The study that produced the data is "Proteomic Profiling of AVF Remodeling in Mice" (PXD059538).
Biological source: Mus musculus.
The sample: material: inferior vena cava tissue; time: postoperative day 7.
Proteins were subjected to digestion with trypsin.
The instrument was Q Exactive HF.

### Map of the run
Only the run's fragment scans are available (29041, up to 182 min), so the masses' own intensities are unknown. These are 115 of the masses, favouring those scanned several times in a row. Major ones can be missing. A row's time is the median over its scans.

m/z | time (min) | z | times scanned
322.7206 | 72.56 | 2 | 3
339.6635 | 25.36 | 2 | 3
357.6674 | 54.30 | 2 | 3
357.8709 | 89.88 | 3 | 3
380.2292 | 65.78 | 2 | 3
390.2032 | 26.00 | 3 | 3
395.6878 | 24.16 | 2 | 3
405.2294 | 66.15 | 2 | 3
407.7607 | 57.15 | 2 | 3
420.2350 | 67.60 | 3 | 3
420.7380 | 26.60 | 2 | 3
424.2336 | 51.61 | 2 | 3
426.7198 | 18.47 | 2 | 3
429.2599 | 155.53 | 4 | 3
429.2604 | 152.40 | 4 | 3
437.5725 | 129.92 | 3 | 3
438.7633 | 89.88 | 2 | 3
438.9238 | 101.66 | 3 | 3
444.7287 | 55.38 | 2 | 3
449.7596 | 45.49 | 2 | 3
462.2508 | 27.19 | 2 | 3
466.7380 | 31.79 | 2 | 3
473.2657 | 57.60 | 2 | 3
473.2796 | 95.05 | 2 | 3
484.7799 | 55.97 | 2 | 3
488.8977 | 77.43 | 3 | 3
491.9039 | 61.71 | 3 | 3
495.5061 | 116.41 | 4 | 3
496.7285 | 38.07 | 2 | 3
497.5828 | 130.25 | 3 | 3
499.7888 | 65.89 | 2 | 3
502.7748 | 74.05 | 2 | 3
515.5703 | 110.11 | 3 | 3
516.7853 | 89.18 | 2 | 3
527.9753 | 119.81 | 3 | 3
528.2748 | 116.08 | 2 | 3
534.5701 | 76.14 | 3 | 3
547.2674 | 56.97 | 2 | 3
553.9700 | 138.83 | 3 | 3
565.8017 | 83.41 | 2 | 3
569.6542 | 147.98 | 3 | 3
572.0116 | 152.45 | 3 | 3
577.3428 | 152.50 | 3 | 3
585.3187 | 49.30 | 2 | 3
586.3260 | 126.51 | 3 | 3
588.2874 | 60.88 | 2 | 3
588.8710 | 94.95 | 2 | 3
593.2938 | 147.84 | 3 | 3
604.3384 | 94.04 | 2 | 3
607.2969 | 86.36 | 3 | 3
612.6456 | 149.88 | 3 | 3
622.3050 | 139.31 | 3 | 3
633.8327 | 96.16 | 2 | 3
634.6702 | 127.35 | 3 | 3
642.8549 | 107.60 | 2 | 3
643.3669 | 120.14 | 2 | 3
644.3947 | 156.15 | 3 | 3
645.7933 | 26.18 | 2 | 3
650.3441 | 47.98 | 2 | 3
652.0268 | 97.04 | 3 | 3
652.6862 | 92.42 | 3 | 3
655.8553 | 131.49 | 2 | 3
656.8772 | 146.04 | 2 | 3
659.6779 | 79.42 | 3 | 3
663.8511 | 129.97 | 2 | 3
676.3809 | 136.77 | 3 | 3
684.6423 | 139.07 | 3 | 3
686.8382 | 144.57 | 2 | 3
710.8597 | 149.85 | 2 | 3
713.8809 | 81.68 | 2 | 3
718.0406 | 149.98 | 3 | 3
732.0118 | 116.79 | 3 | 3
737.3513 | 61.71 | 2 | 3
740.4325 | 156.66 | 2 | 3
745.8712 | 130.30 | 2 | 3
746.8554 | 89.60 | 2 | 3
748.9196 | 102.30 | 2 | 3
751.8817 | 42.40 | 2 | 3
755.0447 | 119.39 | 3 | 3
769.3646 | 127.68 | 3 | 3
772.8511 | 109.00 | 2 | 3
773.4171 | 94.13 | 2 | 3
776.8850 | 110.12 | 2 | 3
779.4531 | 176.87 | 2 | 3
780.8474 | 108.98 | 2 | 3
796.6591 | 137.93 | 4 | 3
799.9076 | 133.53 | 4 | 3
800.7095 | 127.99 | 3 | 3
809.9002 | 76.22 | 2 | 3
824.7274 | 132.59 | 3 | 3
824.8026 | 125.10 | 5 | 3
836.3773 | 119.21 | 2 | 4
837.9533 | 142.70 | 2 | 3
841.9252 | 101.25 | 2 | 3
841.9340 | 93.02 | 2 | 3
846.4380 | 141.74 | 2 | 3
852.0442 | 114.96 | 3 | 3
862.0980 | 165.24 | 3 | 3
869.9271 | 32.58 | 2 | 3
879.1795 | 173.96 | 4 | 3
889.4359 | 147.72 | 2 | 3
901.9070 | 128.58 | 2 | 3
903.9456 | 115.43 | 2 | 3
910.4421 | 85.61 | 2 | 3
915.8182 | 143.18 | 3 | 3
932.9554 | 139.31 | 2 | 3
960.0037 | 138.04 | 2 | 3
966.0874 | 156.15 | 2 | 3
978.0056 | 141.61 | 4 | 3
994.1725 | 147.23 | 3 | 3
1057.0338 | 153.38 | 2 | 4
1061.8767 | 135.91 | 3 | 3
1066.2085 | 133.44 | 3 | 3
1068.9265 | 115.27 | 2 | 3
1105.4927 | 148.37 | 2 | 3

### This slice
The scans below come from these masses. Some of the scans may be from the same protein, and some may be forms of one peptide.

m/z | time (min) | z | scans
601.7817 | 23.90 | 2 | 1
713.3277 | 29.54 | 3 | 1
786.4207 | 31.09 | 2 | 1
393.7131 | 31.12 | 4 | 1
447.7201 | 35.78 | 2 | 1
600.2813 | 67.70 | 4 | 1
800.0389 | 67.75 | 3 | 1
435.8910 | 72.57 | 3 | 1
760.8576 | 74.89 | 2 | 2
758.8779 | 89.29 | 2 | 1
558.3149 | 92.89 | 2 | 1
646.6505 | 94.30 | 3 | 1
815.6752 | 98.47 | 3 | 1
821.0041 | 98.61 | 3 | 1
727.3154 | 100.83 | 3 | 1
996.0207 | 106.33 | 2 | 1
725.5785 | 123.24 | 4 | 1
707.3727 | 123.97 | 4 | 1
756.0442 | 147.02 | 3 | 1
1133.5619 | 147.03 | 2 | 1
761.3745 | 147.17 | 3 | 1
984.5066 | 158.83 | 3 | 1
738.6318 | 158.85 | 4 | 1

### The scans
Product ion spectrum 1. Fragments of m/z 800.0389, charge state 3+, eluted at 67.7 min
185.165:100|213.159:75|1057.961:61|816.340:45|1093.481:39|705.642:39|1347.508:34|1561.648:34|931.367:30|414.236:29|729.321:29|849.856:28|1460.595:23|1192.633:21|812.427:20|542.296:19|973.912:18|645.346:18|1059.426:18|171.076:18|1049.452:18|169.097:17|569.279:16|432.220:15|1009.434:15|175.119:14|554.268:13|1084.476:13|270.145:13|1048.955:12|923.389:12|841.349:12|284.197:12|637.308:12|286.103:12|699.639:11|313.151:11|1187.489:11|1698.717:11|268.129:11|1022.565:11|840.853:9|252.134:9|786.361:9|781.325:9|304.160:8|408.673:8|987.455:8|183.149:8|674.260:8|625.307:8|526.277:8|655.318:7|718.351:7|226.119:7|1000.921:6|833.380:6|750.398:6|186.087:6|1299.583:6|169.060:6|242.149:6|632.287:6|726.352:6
Leading candidate: VIAPATFHTIC[Carbamidomethyl]QQDSC[Carbamidomethyl]HQER - almost certain, 99%
Protein: von Willebrand factor (Vwf, Q8CIZ8)
Annotation:
169.097: int. AP
175.119: y1
185.165: a2
213.159: b2
252.134: int. PAT-18
270.145: int. PAT
284.197: b3
304.160: y2
408.673: y6(2+)
432.220: y3
554.268: int. PATFH
569.279: y4
655.318: int. PATFHT
674.260: y10(2+)
705.642: y17(3+)
729.321: y18(3+)
781.325: y12(2+)
816.340: y6
840.853: y13-18(2+)
841.349: y13-17(2+)
849.856: y13(2+)
923.389: y14(2+)
931.367: y7
973.912: y15(2+)
1000.921: y16-17(2+)
1009.434: y16(2+)
1048.955: y17-18(2+)
1049.452: y17-17(2+)
1057.961: y17(2+)
1059.426: y8
1084.476: y18-18(2+)
1093.481: y18(2+)
1187.489: y9
1347.508: y10
1460.595: y11
1561.648: y12
1698.717: y13

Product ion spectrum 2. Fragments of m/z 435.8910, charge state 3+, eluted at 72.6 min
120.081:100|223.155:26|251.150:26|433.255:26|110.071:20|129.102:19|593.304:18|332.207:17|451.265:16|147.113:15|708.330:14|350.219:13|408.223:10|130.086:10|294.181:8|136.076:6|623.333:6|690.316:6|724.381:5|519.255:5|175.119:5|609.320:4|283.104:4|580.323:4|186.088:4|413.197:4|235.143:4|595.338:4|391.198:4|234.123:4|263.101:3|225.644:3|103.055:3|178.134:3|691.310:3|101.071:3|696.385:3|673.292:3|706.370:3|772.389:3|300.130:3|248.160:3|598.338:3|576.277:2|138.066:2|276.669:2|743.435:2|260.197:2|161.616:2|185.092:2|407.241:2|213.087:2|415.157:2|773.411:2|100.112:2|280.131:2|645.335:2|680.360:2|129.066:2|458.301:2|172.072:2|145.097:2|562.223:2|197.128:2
Leading candidate: HIVTFDGQNFK - almost certain, 99%
Protein: von Willebrand factor (Vwf, Q8CIZ8)
Annotation:
101.071: imm. Q
110.071: imm. H
120.081: imm. F
129.102: y1-18
130.086: y1-17
147.113: y1
186.088: int. GQ
223.155: a2
251.150: b2
263.101: int. FD
294.181: y2
300.130: int. GQN
332.207: b3-18
350.219: b3
391.198: y3-17
408.223: y3
415.157: int. DGQN
433.255: b4-18
451.265: b4
519.255: y4-17
576.277: y5-17
580.323: b5-18
593.304: y5
598.338: b5
690.316: y6-18
691.310: y6-17
708.330: y6

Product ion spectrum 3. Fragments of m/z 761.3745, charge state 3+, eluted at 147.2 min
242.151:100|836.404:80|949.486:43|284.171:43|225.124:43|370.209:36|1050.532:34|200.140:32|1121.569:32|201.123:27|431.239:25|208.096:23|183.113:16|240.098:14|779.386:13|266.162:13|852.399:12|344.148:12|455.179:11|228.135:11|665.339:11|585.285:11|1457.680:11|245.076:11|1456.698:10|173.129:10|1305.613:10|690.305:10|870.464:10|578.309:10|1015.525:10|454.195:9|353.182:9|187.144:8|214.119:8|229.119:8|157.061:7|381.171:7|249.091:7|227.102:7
Leading candidate: LQQVEDLSTM[Oxidation]ATLGNSFFHK - almost certain, 99%
Protein: von Willebrand factor (Vwf, Q8CIZ8)
Annotation:
173.129: int. LS-28
183.113: int. LS-18
200.140: int. QV-28
201.123: int. LS
225.124: b2-17
228.135: int. QV
229.119: int. VE
242.151: b2
245.076: int. ED
249.091: int. TM[Oxidation]
266.162: y2-18
284.171: y2
344.148: int. VED
353.182: b3-17
370.209: b3
431.239: y3
578.309: y4
665.339: y5
779.386: y6
836.404: y7
949.486: y8
1050.532: y9
1121.569: y10
1456.698: y13

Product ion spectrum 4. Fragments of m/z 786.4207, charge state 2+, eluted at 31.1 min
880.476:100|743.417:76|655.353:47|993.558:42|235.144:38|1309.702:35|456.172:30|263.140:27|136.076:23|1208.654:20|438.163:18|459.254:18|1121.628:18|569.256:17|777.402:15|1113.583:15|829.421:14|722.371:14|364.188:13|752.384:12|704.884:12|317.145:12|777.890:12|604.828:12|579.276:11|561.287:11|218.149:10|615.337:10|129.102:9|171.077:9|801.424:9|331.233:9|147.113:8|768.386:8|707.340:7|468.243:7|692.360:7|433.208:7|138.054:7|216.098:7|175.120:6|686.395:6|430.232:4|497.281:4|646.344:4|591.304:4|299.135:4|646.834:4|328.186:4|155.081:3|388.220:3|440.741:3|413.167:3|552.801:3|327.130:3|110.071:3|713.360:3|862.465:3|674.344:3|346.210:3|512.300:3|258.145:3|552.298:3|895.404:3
Leading candidate: YVTSQIHGARPGASK - almost certain, 98%
Protein: von Willebrand factor (Vwf, Q8CIZ8)
Annotation:
110.071: imm. H
129.102: y1-18
136.076: imm. Y
147.113: y1
155.081: int. PG
216.098: int. SQ
235.144: a2
263.140: b2
299.135: int. TSQ-18
317.145: int. TSQ
364.188: b3
430.232: int. TSQI
433.208: b4-18
440.741: y9(2+)
459.254: y5
497.281: y10(2+)
552.801: y11-17(2+)
579.276: b5
604.828: y12(2+)
646.344: y13-18(2+)
646.834: y13-17(2+)
655.353: y13(2+)
674.344: b6-18
686.395: y7
692.360: b6
704.884: y14(2+)
713.360: b14(2+)
743.417: y8
777.402: parent-18(2+)
801.424: a7
829.421: b7
862.465: y9-18
880.476: y9
993.558: y10
1113.583: b10
1121.628: y11
1208.654: y12
1309.702: y13

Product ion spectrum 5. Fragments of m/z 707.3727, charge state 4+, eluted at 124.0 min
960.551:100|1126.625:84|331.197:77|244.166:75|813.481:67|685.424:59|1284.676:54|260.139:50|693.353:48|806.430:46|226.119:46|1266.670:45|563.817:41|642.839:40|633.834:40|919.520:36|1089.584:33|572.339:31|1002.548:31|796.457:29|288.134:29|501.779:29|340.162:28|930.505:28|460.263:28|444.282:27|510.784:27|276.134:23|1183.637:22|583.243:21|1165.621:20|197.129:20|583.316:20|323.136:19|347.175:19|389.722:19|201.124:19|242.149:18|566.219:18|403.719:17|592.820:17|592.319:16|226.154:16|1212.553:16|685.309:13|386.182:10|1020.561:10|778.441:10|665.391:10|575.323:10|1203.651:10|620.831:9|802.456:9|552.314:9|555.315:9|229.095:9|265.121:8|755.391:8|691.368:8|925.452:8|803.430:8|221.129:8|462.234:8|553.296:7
Leading candidate: FTHLGHILTYTPQNNEFQLQLSPK - almost certain, 99%
Protein: von Willebrand factor (Vwf, Q8CIZ8)
Annotation:
201.124: int. LS
221.129: a2
226.119: int. PQ
226.154: y2-18
229.095: int. NN
242.149: int. QL
244.166: y2
265.121: int. TY
276.134: int. FQ
331.197: y3
340.162: int. PQN
347.175: b6(2+)
386.182: b3
403.719: b7(2+)
444.282: y4
460.263: b8(2+)
501.779: b9-18(2+)
510.784: b9(2+)
555.315: y5-17
572.339: y5
583.243: int. PQNNE
583.316: b10-18(2+)
592.319: b10(2+)
592.820: b10(2+) isotope
633.834: b11-18(2+)
642.839: b11(2+)
685.424: y6
691.368: b12(2+)
693.353: b6
755.391: b13(2+)
778.441: a7
796.457: y7-17
806.430: b7
813.481: y7
919.520: b8
925.452: b16-17(2+)
960.551: y8
1002.548: b9-18
1020.561: b9
1089.584: y9
1165.621: b10-18
1266.670: b11-18
1284.676: b11

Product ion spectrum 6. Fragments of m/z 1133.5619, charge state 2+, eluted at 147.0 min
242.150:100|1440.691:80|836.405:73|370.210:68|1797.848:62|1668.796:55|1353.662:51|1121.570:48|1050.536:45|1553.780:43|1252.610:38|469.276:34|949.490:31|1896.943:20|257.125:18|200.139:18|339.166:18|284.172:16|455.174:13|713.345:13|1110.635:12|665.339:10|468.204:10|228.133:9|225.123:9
Compared with scan 3, this peptide measures about 15.99 Da lighter. Recurring here: that scan's b2, b3, y2, y5, y7, y8, y9 and y10. Shifted by that mass: that scan's y13 to 1440.691.
Leading candidate: LQQVEDLSTMATLGNSFFHK - almost certain, 99%
Protein: von Willebrand factor (Vwf, Q8CIZ8)
Annotation:
200.139: int. QV-28
225.123: b2-17
228.133: int. QV
242.150: b2
257.125: int. QQ
284.172: y2
370.210: b3
469.276: b4
665.339: y5
713.345: b6
836.405: y7
949.490: y8
1050.536: y9
1121.570: y10
1252.610: y11
1353.662: y12
1440.691: y13
1553.780: y14
1668.796: y15
1797.848: y16

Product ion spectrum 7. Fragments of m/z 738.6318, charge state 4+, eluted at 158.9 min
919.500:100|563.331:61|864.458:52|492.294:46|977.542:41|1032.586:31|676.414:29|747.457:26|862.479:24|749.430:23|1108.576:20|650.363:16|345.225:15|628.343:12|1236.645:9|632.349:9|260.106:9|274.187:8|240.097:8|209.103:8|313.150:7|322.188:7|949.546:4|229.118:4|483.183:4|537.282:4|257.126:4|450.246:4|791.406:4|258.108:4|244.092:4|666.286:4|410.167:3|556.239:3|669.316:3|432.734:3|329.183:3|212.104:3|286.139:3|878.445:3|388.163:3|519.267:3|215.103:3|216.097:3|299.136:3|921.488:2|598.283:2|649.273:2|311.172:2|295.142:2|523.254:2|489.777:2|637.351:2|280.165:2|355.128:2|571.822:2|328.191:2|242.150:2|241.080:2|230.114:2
Leading candidate: AHLQSLVDLMQQEGGPSQIGDALAFAVR - almost certain, 99%
Protein: von Willebrand factor (Vwf, Q8CIZ8)
Annotation:
209.103: b2
212.104: int. GGP
215.103: int. VD
216.097: int. QS
229.118: int. DL
230.114: int. QE-28
240.097: int. QE-18
242.150: int. LQ
244.092: int. EGG
257.126: int. QQ
258.108: int. QE
260.106: int. MQ
274.187: y2
286.139: int. IGD
295.142: int. PSQ-18
299.136: int. GGPS
311.172: int. LQS-18
313.150: int. PSQ
322.188: b3
329.183: int. LQS
345.225: y3
388.163: int. MQQ
432.734: b8(2+)
450.246: b4
492.294: y4
519.267: b5-18
537.282: b5
563.331: y5
571.822: y11-18(2+)
598.283: int. PSQIGD
632.349: b6-18
650.363: b6
676.414: y6
747.457: y7
749.430: b7
862.479: y8
864.458: b8
919.500: y9
949.546: a9
977.542: b9
1032.586: y10
1108.576: b10
1236.645: b11

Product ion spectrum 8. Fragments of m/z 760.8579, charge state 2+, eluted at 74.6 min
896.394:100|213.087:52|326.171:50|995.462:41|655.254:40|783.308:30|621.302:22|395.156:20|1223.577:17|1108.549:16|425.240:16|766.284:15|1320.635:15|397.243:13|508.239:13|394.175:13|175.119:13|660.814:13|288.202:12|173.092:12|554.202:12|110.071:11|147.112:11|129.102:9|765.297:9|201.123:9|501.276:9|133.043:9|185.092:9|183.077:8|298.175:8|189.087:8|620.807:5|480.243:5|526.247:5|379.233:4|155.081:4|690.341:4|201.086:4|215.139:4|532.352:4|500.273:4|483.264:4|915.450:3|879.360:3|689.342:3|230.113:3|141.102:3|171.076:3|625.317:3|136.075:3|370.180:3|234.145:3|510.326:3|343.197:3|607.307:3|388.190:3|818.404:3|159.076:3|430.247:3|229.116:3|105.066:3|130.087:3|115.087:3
Leading candidate: EAPDLVLQTC[Carbamidomethyl]C[Carbamidomethyl]SK - almost certain, 99%
Protein: von Willebrand factor (Vwf, Q8CIZ8)
Annotation:
129.102: y1-18
130.087: y1-17
133.043: imm. C(cam)
147.112: y1
173.092: a2
183.077: b2-18
185.092: int. PD-28
201.086: b2
201.123: int. DL-28
213.087: int. PD
229.116: int. DL
230.113: int. QT
234.145: y2
326.171: int. PDL
343.197: int. LQT
394.175: y3
395.156: b4-18
425.240: int. PDLV
508.239: b5-18
526.247: b5
554.202: y4
607.307: b6-18
625.317: b6
655.254: y5
660.814: y11(2+)
765.297: y6-18
766.284: y6-17
783.308: y6
879.360: y7-17
896.394: y7
995.462: y8
1108.549: y9
1223.577: y10
1320.635: y11

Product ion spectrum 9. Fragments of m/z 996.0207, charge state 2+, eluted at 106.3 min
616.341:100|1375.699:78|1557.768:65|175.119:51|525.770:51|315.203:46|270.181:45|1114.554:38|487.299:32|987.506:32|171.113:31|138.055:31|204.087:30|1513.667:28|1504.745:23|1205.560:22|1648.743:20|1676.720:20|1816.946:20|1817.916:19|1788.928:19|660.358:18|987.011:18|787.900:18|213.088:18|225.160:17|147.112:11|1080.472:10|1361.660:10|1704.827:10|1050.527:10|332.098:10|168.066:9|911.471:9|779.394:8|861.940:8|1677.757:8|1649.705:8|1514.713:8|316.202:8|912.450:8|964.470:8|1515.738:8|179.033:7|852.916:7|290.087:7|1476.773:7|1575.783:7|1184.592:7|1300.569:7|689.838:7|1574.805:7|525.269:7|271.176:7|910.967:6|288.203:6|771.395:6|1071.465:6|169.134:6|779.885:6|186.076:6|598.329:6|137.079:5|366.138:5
Leading candidate: VAVFPVGVGDRYDEAQLR - almost certain, 99%
Protein: von Willebrand factor (Vwf, Q8CIZ8)
Annotation:
171.113: b2
175.119: y1
270.181: b3
271.176: y2-17
288.203: y2
487.299: y4
525.269: int. PVGVGD
598.329: y5-18
616.341: y5
689.838: y12(2+)
779.394: b15-18(2+)
779.885: b15-17(2+)
787.900: y14(2+)
852.916: y15-17(2+)
910.967: y16(2+)
911.471: y16(2+) isotope
987.011: parent-18(2+)
987.506: parent-17(2+)
1050.527: y8
1205.560: y10-17
1375.699: b13
1504.745: b14
1557.768: b15-18
1574.805: y14
1575.783: b15
1704.827: y15-17

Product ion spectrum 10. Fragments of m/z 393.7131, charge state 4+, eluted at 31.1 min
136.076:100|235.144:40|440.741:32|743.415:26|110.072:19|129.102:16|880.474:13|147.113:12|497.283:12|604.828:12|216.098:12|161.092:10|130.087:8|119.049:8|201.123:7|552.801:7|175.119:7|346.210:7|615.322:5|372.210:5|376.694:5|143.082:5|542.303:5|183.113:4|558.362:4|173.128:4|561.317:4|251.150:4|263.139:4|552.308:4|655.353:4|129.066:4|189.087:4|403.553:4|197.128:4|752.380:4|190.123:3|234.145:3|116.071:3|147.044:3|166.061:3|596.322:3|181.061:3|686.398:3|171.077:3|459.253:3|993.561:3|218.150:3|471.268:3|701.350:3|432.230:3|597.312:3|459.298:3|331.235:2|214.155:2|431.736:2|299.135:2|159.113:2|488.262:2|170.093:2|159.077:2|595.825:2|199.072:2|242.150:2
The same neutral mass as scan 4, at another charge and at about the same time. The peaks in common include scan 4's y7, y8, y9, y9(2+), y10, y10(2+), y12(2+) and y13(2+).
Leading candidate: YVTSQIHGARPGASK - almost certain, 99%
Protein: von Willebrand factor (Vwf, Q8CIZ8)
Annotation:
110.072: imm. H
129.066: int. GA
129.102: y1-18
130.087: y1-17
136.076: imm. Y
147.113: y1
159.077: int. AS
161.092: int. TS-28
171.077: int. TS-18
173.128: int. VT-28
183.113: int. VT-18
189.087: int. TS
201.123: int. VT
214.155: int. QI-28
216.098: int. SQ
234.145: y2
235.144: a2
242.150: int. QI
251.150: int. IH
263.139: b2
372.210: y8(2+)
403.553: y12(3+)
431.736: y9-18(2+)
432.230: y9-17(2+)
440.741: y9(2+)
459.253: y5
497.283: y10(2+)
552.308: y11-18(2+)
552.801: y11-17(2+)
561.317: y11(2+)
595.825: y12-18(2+)
596.322: y12-18(2+) isotope
597.312: b11-17(2+)
604.828: y12(2+)
655.353: y13(2+)
686.398: y7
743.415: y8
880.474: y9
993.561: y10

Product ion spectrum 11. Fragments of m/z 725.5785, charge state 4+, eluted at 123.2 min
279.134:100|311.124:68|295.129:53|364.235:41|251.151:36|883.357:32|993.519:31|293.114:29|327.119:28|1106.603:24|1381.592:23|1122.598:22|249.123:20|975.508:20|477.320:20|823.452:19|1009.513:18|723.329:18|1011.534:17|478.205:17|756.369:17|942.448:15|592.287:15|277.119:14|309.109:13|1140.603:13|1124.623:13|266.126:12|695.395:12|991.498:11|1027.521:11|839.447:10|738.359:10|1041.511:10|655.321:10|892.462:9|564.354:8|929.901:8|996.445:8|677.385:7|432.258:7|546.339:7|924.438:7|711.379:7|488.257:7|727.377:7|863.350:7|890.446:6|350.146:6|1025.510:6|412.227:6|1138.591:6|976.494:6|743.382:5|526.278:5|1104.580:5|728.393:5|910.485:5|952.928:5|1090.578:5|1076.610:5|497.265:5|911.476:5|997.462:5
Leading candidate: HQFLETWVPDHQPC[Carbamidomethyl]QIC[Carbamidomethyl]MC[Carbamidomethyl]LSGR - almost certain, 99%
Protein: von Willebrand factor (Vwf, Q8CIZ8)
Annotation:
266.126: b2
432.258: y4
526.278: b4
592.287: y5
655.321: b5
723.329: y6
738.359: b6-18
756.369: b6
883.357: y7
924.438: b7-18
929.901: y15(2+)
942.448: b7
996.445: y8
1041.511: b8
1381.592: y11

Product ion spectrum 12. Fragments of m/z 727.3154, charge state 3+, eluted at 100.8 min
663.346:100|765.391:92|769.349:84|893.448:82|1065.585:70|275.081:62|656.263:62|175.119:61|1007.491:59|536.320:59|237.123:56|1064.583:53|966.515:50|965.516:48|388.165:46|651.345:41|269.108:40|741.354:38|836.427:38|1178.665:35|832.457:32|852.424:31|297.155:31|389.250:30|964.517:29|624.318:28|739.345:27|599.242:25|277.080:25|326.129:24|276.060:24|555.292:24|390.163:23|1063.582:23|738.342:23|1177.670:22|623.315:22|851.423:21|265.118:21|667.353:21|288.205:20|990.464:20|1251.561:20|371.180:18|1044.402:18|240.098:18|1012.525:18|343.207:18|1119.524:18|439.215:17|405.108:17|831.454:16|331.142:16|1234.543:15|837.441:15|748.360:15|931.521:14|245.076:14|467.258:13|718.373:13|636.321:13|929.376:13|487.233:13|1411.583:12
Leading candidate: MHGLC[Carbamidomethyl]GIC[Carbamidomethyl]DENGANDFTLR - almost certain, 99%
Protein: von Willebrand factor (Vwf, Q8CIZ8)
Annotation:
175.119: y1
245.076: int. DE
269.108: b2
288.205: y2
326.129: b3
331.142: int. GLC[Carbamidomethyl]
388.165: int. GLC[Carbamidomethyl]G
389.250: y3
405.108: int. C[Carbamidomethyl]DE
439.215: b4
536.320: y4
599.242: b5
651.345: y5
656.263: b6
741.354: a7
748.360: y6-17
765.391: y6
769.349: b7
836.427: y7
893.448: y8
929.376: b8
990.464: y9-17
1007.491: y9
1044.402: b9
1234.543: y11-17
1251.561: y11
1411.583: y12

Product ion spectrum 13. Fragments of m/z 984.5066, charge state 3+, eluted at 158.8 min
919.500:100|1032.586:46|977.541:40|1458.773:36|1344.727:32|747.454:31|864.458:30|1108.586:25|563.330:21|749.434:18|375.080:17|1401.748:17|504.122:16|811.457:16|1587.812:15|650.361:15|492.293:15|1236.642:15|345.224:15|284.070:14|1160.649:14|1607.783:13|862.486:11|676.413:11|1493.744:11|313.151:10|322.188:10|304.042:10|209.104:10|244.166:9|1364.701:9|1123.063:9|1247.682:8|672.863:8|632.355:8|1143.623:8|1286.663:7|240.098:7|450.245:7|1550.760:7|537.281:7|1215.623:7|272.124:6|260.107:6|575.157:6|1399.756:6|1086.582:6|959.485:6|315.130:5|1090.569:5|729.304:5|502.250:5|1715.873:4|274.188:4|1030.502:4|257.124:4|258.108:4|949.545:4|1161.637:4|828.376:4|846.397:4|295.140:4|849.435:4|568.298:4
The same neutral mass as scan 7, in a different charge state and at about the same time. Recurring here: that scan's y3, y4, y5, y6, y7, y8, y9 and y10.
Leading candidate: AHLQSLVDLMQQEGGPSQIGDALAFAVR - almost certain, 99%
Protein: von Willebrand factor (Vwf, Q8CIZ8)
Annotation:
209.104: b2
240.098: int. QE-18
257.124: int. QQ
258.108: int. QE
260.107: int. MQ
274.188: y2
295.140: int. PSQ-18
313.151: int. PSQ
315.130: int. QEG
322.188: b3
345.224: y3
450.245: b4
492.293: y4
537.281: b5
563.330: y5
632.355: b6-18
650.361: b6
672.863: y13(2+)
676.413: y6
747.454: y7
749.434: b7
849.435: y17-18(2+)
862.486: y8
864.458: b8
919.500: y9
949.545: a9
977.541: b9
1032.586: y10
1090.569: b10-18
1108.586: b10
1143.623: y11-17
1160.649: y11
1236.642: b11
1247.682: y12
1344.727: y13
1364.701: b12
1401.748: y14
1458.773: y15
1493.744: b13
1550.760: b14
1587.812: y16
1607.783: b15
1715.873: y17
Probably co-isolated: C[Carbamidomethyl]C[Carbamidomethyl]AEANPPAC[Carbamidomethyl]YGTVLAEFQPLVEEPK, 3+, precursor 984.11. Ions: y2 244.166, y4 502.250, y7 811.457, y9 1086.582, y10 1215.623, y11 1286.663, y12 1399.756

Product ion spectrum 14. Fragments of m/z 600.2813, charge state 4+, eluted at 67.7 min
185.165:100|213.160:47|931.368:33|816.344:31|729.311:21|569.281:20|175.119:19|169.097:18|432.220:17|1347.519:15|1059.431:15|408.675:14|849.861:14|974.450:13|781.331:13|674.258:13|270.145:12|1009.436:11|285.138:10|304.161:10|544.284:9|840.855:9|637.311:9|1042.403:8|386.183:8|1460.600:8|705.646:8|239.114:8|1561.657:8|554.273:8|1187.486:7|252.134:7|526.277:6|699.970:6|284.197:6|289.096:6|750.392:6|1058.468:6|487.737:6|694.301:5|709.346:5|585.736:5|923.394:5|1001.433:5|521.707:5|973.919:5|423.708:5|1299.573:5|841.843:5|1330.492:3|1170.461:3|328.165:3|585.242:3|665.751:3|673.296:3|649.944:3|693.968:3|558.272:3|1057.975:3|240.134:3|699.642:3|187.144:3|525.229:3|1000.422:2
The same neutral mass as scan 1, at another charge and at about the same time. Shared peaks include scan 1's y12, y12(2+), y13(2+), y14(2+), y15(2+), y16(2+), y17(2+) and y17(3+).
Leading candidate: VIAPATFHTIC[Carbamidomethyl]QQDSC[Carbamidomethyl]HQER - almost certain, 99%
Protein: von Willebrand factor (Vwf, Q8CIZ8)
Annotation:
169.097: int. AP
175.119: y1
185.165: a2
213.160: b2
239.114: int. HT
240.134: int. APA
252.134: int. PAT-18
270.145: int. PAT
284.197: b3
289.096: int. C[Carbamidomethyl]Q
304.161: y2
386.183: int. TFH
408.675: y6(2+)
432.220: y3
521.707: y8-17(2+)
554.273: int. PATFH
569.281: y4
585.242: y9-18(2+)
585.736: y9-17(2+)
665.751: y10-17(2+)
673.296: y16(3+)
674.258: y10(2+)
705.646: y17(3+)
729.311: y5
781.331: y12(2+)
816.344: y6
840.855: y13-18(2+)
849.861: y13(2+)
923.394: y14(2+)
931.368: y7
973.919: y15(2+)
1000.422: y16-18(2+)
1009.436: y16(2+)
1042.403: y8-17
1057.975: y17(2+)
1058.468: y17(2+) isotope
1059.431: y8
1170.461: y9-17
1187.486: y9
1330.492: y10-17
1347.519: y10
1460.600: y11
1561.657: y12

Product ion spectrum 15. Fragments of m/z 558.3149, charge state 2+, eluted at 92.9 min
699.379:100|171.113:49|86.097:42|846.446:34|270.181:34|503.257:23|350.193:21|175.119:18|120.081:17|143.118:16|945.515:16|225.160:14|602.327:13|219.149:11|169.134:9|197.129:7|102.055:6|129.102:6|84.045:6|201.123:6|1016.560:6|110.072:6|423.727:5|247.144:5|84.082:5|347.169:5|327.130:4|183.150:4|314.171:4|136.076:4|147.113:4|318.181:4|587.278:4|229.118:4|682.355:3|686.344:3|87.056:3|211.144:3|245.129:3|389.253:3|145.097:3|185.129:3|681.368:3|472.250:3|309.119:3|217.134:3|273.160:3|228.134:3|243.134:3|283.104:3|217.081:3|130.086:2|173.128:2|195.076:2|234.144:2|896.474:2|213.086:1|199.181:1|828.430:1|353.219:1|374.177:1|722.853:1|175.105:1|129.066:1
Relative to scan 9, the neutral mass is about 875.41 Da lighter. Recurring here: that scan's b2, b3 and y1. Shifted by that mass, divided by the ion's charge: scan 9's y14 to 699.379 (y7 here), y14(2+) to 350.193 (y7(2+) here).
Leading candidate: VAVFPVGVGDR - almost certain, 99%
Protein: von Willebrand factor (Vwf, Q8CIZ8)
Annotation:
120.081: imm. F
143.118: a2
169.134: int. PV-28
171.113: b2
175.119: y1
197.129: int. PV
217.134: int. FP-28
219.149: int. VF-28
245.129: int. FP
247.144: int. VF
270.181: b3
318.181: int. AVF
347.169: y3
350.193: y7(2+)
353.219: int. PVGV
423.727: y8(2+)
503.257: y5
602.327: y6
681.368: y7-18
682.355: y7-17
699.379: y7
828.430: y8-18
846.446: y8
945.515: y9
1016.560: y10

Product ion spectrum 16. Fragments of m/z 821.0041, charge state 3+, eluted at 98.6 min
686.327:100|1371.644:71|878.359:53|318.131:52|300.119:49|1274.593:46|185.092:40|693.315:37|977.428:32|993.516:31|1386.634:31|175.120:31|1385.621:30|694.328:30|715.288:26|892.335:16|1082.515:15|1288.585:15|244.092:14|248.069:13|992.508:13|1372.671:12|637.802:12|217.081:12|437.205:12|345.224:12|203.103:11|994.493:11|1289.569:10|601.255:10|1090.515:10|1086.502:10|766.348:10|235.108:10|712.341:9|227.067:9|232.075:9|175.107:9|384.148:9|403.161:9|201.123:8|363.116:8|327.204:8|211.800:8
Leading candidate: TTDFC[Carbamidomethyl]AM[Oxidation]SC[Carbamidomethyl]PPSLVYNHC[Carbamidomethyl]ER - almost certain, 99%
Protein: von Willebrand factor (Vwf, Q8CIZ8)
Annotation:
175.107: a2
175.120: y1
185.092: b2-18
201.123: int. SL
203.103: b2
217.081: int. TD
232.075: int. C[Carbamidomethyl]A
248.069: int. SC[Carbamidomethyl]
300.119: b3-18
318.131: b3
601.255: y4
637.802: y10(2+)
686.327: y11(2+)
715.288: y5
766.348: y12(2+)
878.359: y6
977.428: y7
1090.515: y8
1274.593: y10
1371.644: y11

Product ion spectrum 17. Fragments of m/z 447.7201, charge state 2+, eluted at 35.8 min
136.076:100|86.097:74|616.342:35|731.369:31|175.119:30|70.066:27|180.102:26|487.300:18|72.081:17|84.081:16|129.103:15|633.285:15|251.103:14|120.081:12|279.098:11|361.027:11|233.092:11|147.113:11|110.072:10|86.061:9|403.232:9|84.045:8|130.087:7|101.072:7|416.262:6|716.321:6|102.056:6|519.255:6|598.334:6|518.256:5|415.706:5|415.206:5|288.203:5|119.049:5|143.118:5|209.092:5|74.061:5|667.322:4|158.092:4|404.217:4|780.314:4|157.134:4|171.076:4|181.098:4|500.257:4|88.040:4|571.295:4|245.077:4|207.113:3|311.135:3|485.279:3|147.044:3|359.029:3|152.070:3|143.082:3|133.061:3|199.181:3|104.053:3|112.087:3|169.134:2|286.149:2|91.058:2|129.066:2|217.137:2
Compared with scan 9, this peptide measures about 1096.60 Da lighter. Shared peaks include scan 9's y1, y2, y4 and y5. Shifted by that mass: scan 9's b13 to 279.098 (b2 here).
Leading candidate: YDEAQLR - almost certain, 99%
Protein: von Willebrand factor (Vwf, Q8CIZ8)
Annotation:
84.045: imm. E-18
86.097: imm. L/I
88.040: imm. D
101.072: imm. Q
102.056: imm. E
112.087: imm. R-17
136.076: imm. Y
158.092: y1-17
175.119: y1
245.077: int. DE
251.103: a2
279.098: b2
288.203: y2
416.262: y3
487.300: y4
598.334: y5-18
616.342: y5
731.369: y6

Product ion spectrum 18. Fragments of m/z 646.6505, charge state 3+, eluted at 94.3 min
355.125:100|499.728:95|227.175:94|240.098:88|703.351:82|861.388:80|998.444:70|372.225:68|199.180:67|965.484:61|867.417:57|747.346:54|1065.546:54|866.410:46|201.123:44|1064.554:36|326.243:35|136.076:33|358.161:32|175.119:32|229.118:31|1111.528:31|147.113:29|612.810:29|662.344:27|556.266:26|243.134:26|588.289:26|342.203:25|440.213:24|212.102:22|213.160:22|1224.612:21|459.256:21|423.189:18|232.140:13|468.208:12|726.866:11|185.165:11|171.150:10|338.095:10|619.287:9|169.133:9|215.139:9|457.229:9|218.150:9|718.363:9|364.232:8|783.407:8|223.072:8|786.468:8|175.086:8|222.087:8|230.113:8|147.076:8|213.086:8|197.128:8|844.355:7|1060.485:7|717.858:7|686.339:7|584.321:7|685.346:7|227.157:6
Leading candidate: EQDLEVLLHNGAC[Carbamidomethyl]SPGAK - almost certain, 99%
Protein: von Willebrand factor (Vwf, Q8CIZ8)
Annotation:
147.113: y1
185.165: int. VL-28
199.180: int. LL-28
201.123: y2-17
213.160: int. VL
215.139: int. LE-28
218.150: y2
227.175: int. LL
229.118: int. DL
230.113: a2
240.098: b2-18
243.134: int. LE
326.243: int. VLL
342.203: int. LEV
355.125: b3-18
358.161: int. DLE
364.232: int. LLH
372.225: y4
457.229: int. DLEV
459.256: y5
468.208: b4-18
499.728: y10(2+)
556.266: y11(2+)
612.810: y12(2+)
619.287: y6
662.344: y13(2+)
717.858: y14-18(2+)
718.363: y14-18(2+) isotope
726.866: y14(2+)
747.346: y8
783.407: y15(2+)
844.355: y9-17
861.388: y9
998.444: y10
1111.528: y11
1224.612: y12

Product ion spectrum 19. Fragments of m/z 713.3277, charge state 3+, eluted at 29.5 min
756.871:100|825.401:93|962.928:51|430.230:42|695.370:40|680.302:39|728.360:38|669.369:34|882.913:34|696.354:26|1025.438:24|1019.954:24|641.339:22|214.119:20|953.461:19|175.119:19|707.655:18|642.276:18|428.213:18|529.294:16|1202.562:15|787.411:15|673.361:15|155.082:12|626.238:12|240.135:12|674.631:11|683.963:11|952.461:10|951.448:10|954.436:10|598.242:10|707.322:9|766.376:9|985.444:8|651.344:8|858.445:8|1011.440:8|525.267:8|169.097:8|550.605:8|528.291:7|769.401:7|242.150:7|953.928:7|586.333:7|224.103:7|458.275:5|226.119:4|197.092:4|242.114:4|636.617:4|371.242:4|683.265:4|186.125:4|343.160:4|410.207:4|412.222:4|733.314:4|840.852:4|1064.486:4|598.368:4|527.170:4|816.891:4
Leading candidate: VNC[Carbamidomethyl]DHGPRPSC[Carbamidomethyl]ANSQSPVR - almost certain, 99%
Protein: von Willebrand factor (Vwf, Q8CIZ8)
Annotation:
155.082: int. GP
175.119: y1
186.125: y3(2+)
197.092: b2-17
214.119: b2
371.242: y3
412.222: int. QSPV
458.275: y4
527.170: int. NC[Carbamidomethyl]DH
586.333: y5
598.242: a5
626.238: b5
673.361: y6
680.302: y18(3+)
683.265: b6
707.322: parent-18(3+)
707.655: parent-17(3+)
728.360: y13(2+)
733.314: b13(2+)
756.871: y14(2+)
769.401: y7-18
787.411: y7
816.891: y15-17(2+)
825.401: y15(2+)
840.852: b15(2+)
858.445: y8
882.913: y16(2+)
953.928: y17-18(2+)
954.436: y17-18(2+) isotope
962.928: y17(2+)
1011.440: y18-17(2+)
1019.954: y18(2+)
1202.562: y11

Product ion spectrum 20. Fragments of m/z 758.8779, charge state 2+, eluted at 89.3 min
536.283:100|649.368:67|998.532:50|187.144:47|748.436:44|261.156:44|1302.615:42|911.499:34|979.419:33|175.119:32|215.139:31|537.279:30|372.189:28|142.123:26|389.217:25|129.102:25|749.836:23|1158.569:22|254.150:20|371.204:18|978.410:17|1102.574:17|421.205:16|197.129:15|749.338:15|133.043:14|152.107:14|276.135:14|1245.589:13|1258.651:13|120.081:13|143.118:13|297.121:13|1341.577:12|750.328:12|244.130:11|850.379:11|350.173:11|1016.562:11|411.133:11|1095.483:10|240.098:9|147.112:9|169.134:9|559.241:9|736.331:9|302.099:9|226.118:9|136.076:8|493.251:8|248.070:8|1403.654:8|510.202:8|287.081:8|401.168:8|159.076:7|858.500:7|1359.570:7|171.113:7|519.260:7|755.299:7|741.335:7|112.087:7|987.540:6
Leading candidate: LTGSC[Carbamidomethyl]SYVIFQNK - almost certain, 99%
Protein: von Willebrand factor (Vwf, Q8CIZ8)
Annotation:
120.081: imm. F
129.102: y1-18
133.043: imm. C(cam)
136.076: imm. Y
147.112: y1
159.076: int. TG
187.144: a2
197.129: b2-18
215.139: b2
244.130: y2-17
248.070: int. SC[Carbamidomethyl]
254.150: b3-18
261.156: y2
276.135: int. FQ
350.173: int. SYV
371.204: y3-18
372.189: y3-17
389.217: y3
411.133: int. C[Carbamidomethyl]SY
510.202: int. C[Carbamidomethyl]SYV
519.260: y4-17
536.283: y4
649.368: y5
748.436: y6
850.379: b8-18
911.499: y7
998.532: y8
1158.569: y9
1245.589: y10
1302.615: y11
1403.654: y12

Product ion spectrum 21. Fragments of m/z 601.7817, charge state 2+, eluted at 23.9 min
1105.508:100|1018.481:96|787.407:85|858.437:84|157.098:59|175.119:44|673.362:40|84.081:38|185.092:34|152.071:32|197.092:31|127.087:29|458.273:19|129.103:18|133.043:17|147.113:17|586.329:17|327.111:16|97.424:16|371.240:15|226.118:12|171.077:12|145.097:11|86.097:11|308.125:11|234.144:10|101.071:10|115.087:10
Relative to scan 19, this peptide measures about 935.41 Da lighter. The peaks in common include that scan's y1, y3, y4, y5, y6, y7 and y8.
Leading candidate: PSC[Carbamidomethyl]ANSQSPVR - almost certain, 99%
Protein: von Willebrand factor (Vwf, Q8CIZ8)
Annotation:
101.071: imm. Q
133.043: imm. C(cam)
157.098: a2
175.119: y1
185.092: b2
327.111: b3-18
371.240: y3
458.273: y4
586.329: y5
673.362: y6
787.407: y7
858.437: y8
1018.481: y9
1105.508: y10

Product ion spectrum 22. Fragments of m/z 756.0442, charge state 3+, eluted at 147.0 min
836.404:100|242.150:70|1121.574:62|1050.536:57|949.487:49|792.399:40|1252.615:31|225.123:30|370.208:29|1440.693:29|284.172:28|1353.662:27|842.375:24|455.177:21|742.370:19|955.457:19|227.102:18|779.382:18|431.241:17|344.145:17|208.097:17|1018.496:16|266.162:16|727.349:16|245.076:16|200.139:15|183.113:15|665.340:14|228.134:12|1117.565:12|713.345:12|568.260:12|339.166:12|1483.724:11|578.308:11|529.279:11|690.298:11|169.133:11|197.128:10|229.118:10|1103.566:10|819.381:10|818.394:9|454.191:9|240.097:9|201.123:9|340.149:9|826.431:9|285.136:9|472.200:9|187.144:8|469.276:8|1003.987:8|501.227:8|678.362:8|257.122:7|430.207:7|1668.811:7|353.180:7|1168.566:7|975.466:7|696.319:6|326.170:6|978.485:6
The same neutral mass as scan 6, at another charge and at about the same time. The peaks in common include that scan's y7, y8, y9, y10, y11, y12, y13 and y15.
Leading candidate: LQQVEDLSTMATLGNSFFHK - almost certain, 99%
Protein: von Willebrand factor (Vwf, Q8CIZ8)
Annotation:
183.113: int. LS-18
200.139: int. QV-28
201.123: int. LS
225.123: b2-17
228.134: int. QV
229.118: int. VE
242.150: b2
245.076: int. ED
257.122: int. QQ
266.162: y2-18
284.172: y2
285.136: int. FH
344.145: int. VED
353.180: b3-17
370.208: b3
431.241: y3
469.276: b4
472.200: int. QVED
578.308: y4
665.340: y5
696.319: b6-17
713.345: b6
779.382: y6
818.394: y7-18
819.381: y7-17
826.431: b7
836.404: y7
949.487: y8
1003.987: y18-18(2+)
1050.536: y9
1103.566: y10-18
1121.574: y10
1252.615: y11
1353.662: y12
1440.693: y13
1668.811: y15

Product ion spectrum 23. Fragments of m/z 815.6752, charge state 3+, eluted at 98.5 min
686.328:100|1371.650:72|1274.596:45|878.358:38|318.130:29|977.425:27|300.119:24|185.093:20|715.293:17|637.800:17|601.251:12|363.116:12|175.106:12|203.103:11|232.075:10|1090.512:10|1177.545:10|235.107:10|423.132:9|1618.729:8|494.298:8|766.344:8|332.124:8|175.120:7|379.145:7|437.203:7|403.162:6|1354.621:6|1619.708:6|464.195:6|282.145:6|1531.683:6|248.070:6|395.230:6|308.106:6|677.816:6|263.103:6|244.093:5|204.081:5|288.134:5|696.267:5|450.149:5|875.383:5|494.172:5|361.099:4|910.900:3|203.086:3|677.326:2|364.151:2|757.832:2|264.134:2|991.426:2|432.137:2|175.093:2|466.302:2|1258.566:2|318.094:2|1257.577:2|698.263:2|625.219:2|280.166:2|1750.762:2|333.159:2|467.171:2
Compared with scan 16, the neutral mass is about 15.99 Da lighter. The peaks in common include that scan's y6, y7, y8, y10, y10(2+), y11, y11(2+) and y12(2+).
Leading candidate: TTDFC[Carbamidomethyl]AMSC[Carbamidomethyl]PPSLVYNHC[Carbamidomethyl]ER - almost certain, 99%
Protein: von Willebrand factor (Vwf, Q8CIZ8)
Annotation:
175.106: a2
175.120: y1
185.093: b2-18
203.086: int. AM
203.103: b2
204.081: int. C[Carbamidomethyl]A-28
232.075: int. C[Carbamidomethyl]A
235.107: int. DF-28
248.070: int. SC[Carbamidomethyl]
263.103: int. DF
264.134: int. PPS-18
282.145: int. PPS
300.119: b3-18
308.106: int. FC[Carbamidomethyl]
318.130: b3
363.116: int. C[Carbamidomethyl]AM
364.151: int. TDF
379.145: int. FC[Carbamidomethyl]A
395.230: int. PPSL
423.132: int. DFC[Carbamidomethyl]
450.149: int. C[Carbamidomethyl]AMS
464.195: y3
494.172: int. DFC[Carbamidomethyl]A
494.298: int. PPSLV
601.251: y4
637.800: y10(2+)
677.326: y11-18(2+)
677.816: y11-17(2+)
686.328: y11(2+)
696.267: b6
698.263: y5-17
715.293: y5
757.832: y12-17(2+)
766.344: y12(2+)
875.383: y14(2+)
878.358: y6
910.900: y15(2+)
977.425: y7
991.426: b17(2+)
1090.512: y8
1177.545: y9
1257.577: y10-17
1274.596: y10
1354.621: y11-17
1371.650: y11
1531.683: y12

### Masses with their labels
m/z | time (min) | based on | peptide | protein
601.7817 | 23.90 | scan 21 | PSC[Carbamidomethyl]ANSQSPVR | Vwf
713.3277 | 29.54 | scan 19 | VNC[Carbamidomethyl]DHGPRPSC[Carbamidomethyl]ANSQSPVR | Vwf
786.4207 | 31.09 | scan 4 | YVTSQIHGARPGASK | Vwf
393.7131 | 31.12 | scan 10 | YVTSQIHGARPGASK | Vwf
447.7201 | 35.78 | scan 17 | YDEAQLR | Vwf
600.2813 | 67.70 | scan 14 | VIAPATFHTIC[Carbamidomethyl]QQDSC[Carbamidomethyl]HQER | Vwf
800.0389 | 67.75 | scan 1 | VIAPATFHTIC[Carbamidomethyl]QQDSC[Carbamidomethyl]HQER | Vwf
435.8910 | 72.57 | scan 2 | HIVTFDGQNFK | Vwf
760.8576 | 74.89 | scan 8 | EAPDLVLQTC[Carbamidomethyl]C[Carbamidomethyl]SK | Vwf
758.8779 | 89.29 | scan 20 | LTGSC[Carbamidomethyl]SYVIFQNK | Vwf
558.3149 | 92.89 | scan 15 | VAVFPVGVGDR | Vwf
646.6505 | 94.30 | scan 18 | EQDLEVLLHNGAC[Carbamidomethyl]SPGAK | Vwf
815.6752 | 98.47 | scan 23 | TTDFC[Carbamidomethyl]AMSC[Carbamidomethyl]PPSLVYNHC[Carbamidomethyl]ER | Vwf
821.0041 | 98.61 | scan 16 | TTDFC[Carbamidomethyl]AM[Oxidation]SC[Carbamidomethyl]PPSLVYNHC[Carbamidomethyl]ER | Vwf
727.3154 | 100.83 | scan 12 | MHGLC[Carbamidomethyl]GIC[Carbamidomethyl]DENGANDFTLR | Vwf
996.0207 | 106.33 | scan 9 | VAVFPVGVGDRYDEAQLR | Vwf
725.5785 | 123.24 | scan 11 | HQFLETWVPDHQPC[Carbamidomethyl]QIC[Carbamidomethyl]MC[Carbamidomethyl]LSGR | Vwf
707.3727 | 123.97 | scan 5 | FTHLGHILTYTPQNNEFQLQLSPK | Vwf
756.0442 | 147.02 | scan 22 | LQQVEDLSTMATLGNSFFHK | Vwf
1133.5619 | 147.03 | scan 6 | LQQVEDLSTMATLGNSFFHK | Vwf
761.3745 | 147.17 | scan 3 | LQQVEDLSTM[Oxidation]ATLGNSFFHK | Vwf
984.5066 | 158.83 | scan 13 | AHLQSLVDLMQQEGGPSQIGDALAFAVR | Vwf
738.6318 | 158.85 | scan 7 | AHLQSLVDLMQQEGGPSQIGDALAFAVR | Vwf

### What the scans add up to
- Scans 1, 2, 3, 4, 5, 6, 7, 8, 9, 10, 11, 12, 13, 14, 15, 16, 17, 18, 19, 20, 21, 22 and 23: 17 peptides of von Willebrand factor (Vwf, Q8CIZ8). These scans cover residues 1660-1672, 1752-1794, 1820-1837, 1851-1870, 1917-1935, 1957-1998, 2052-2075, 2081-2099, 2153-2172, 2195-2214 and 2265-2287 of its 2813 residues.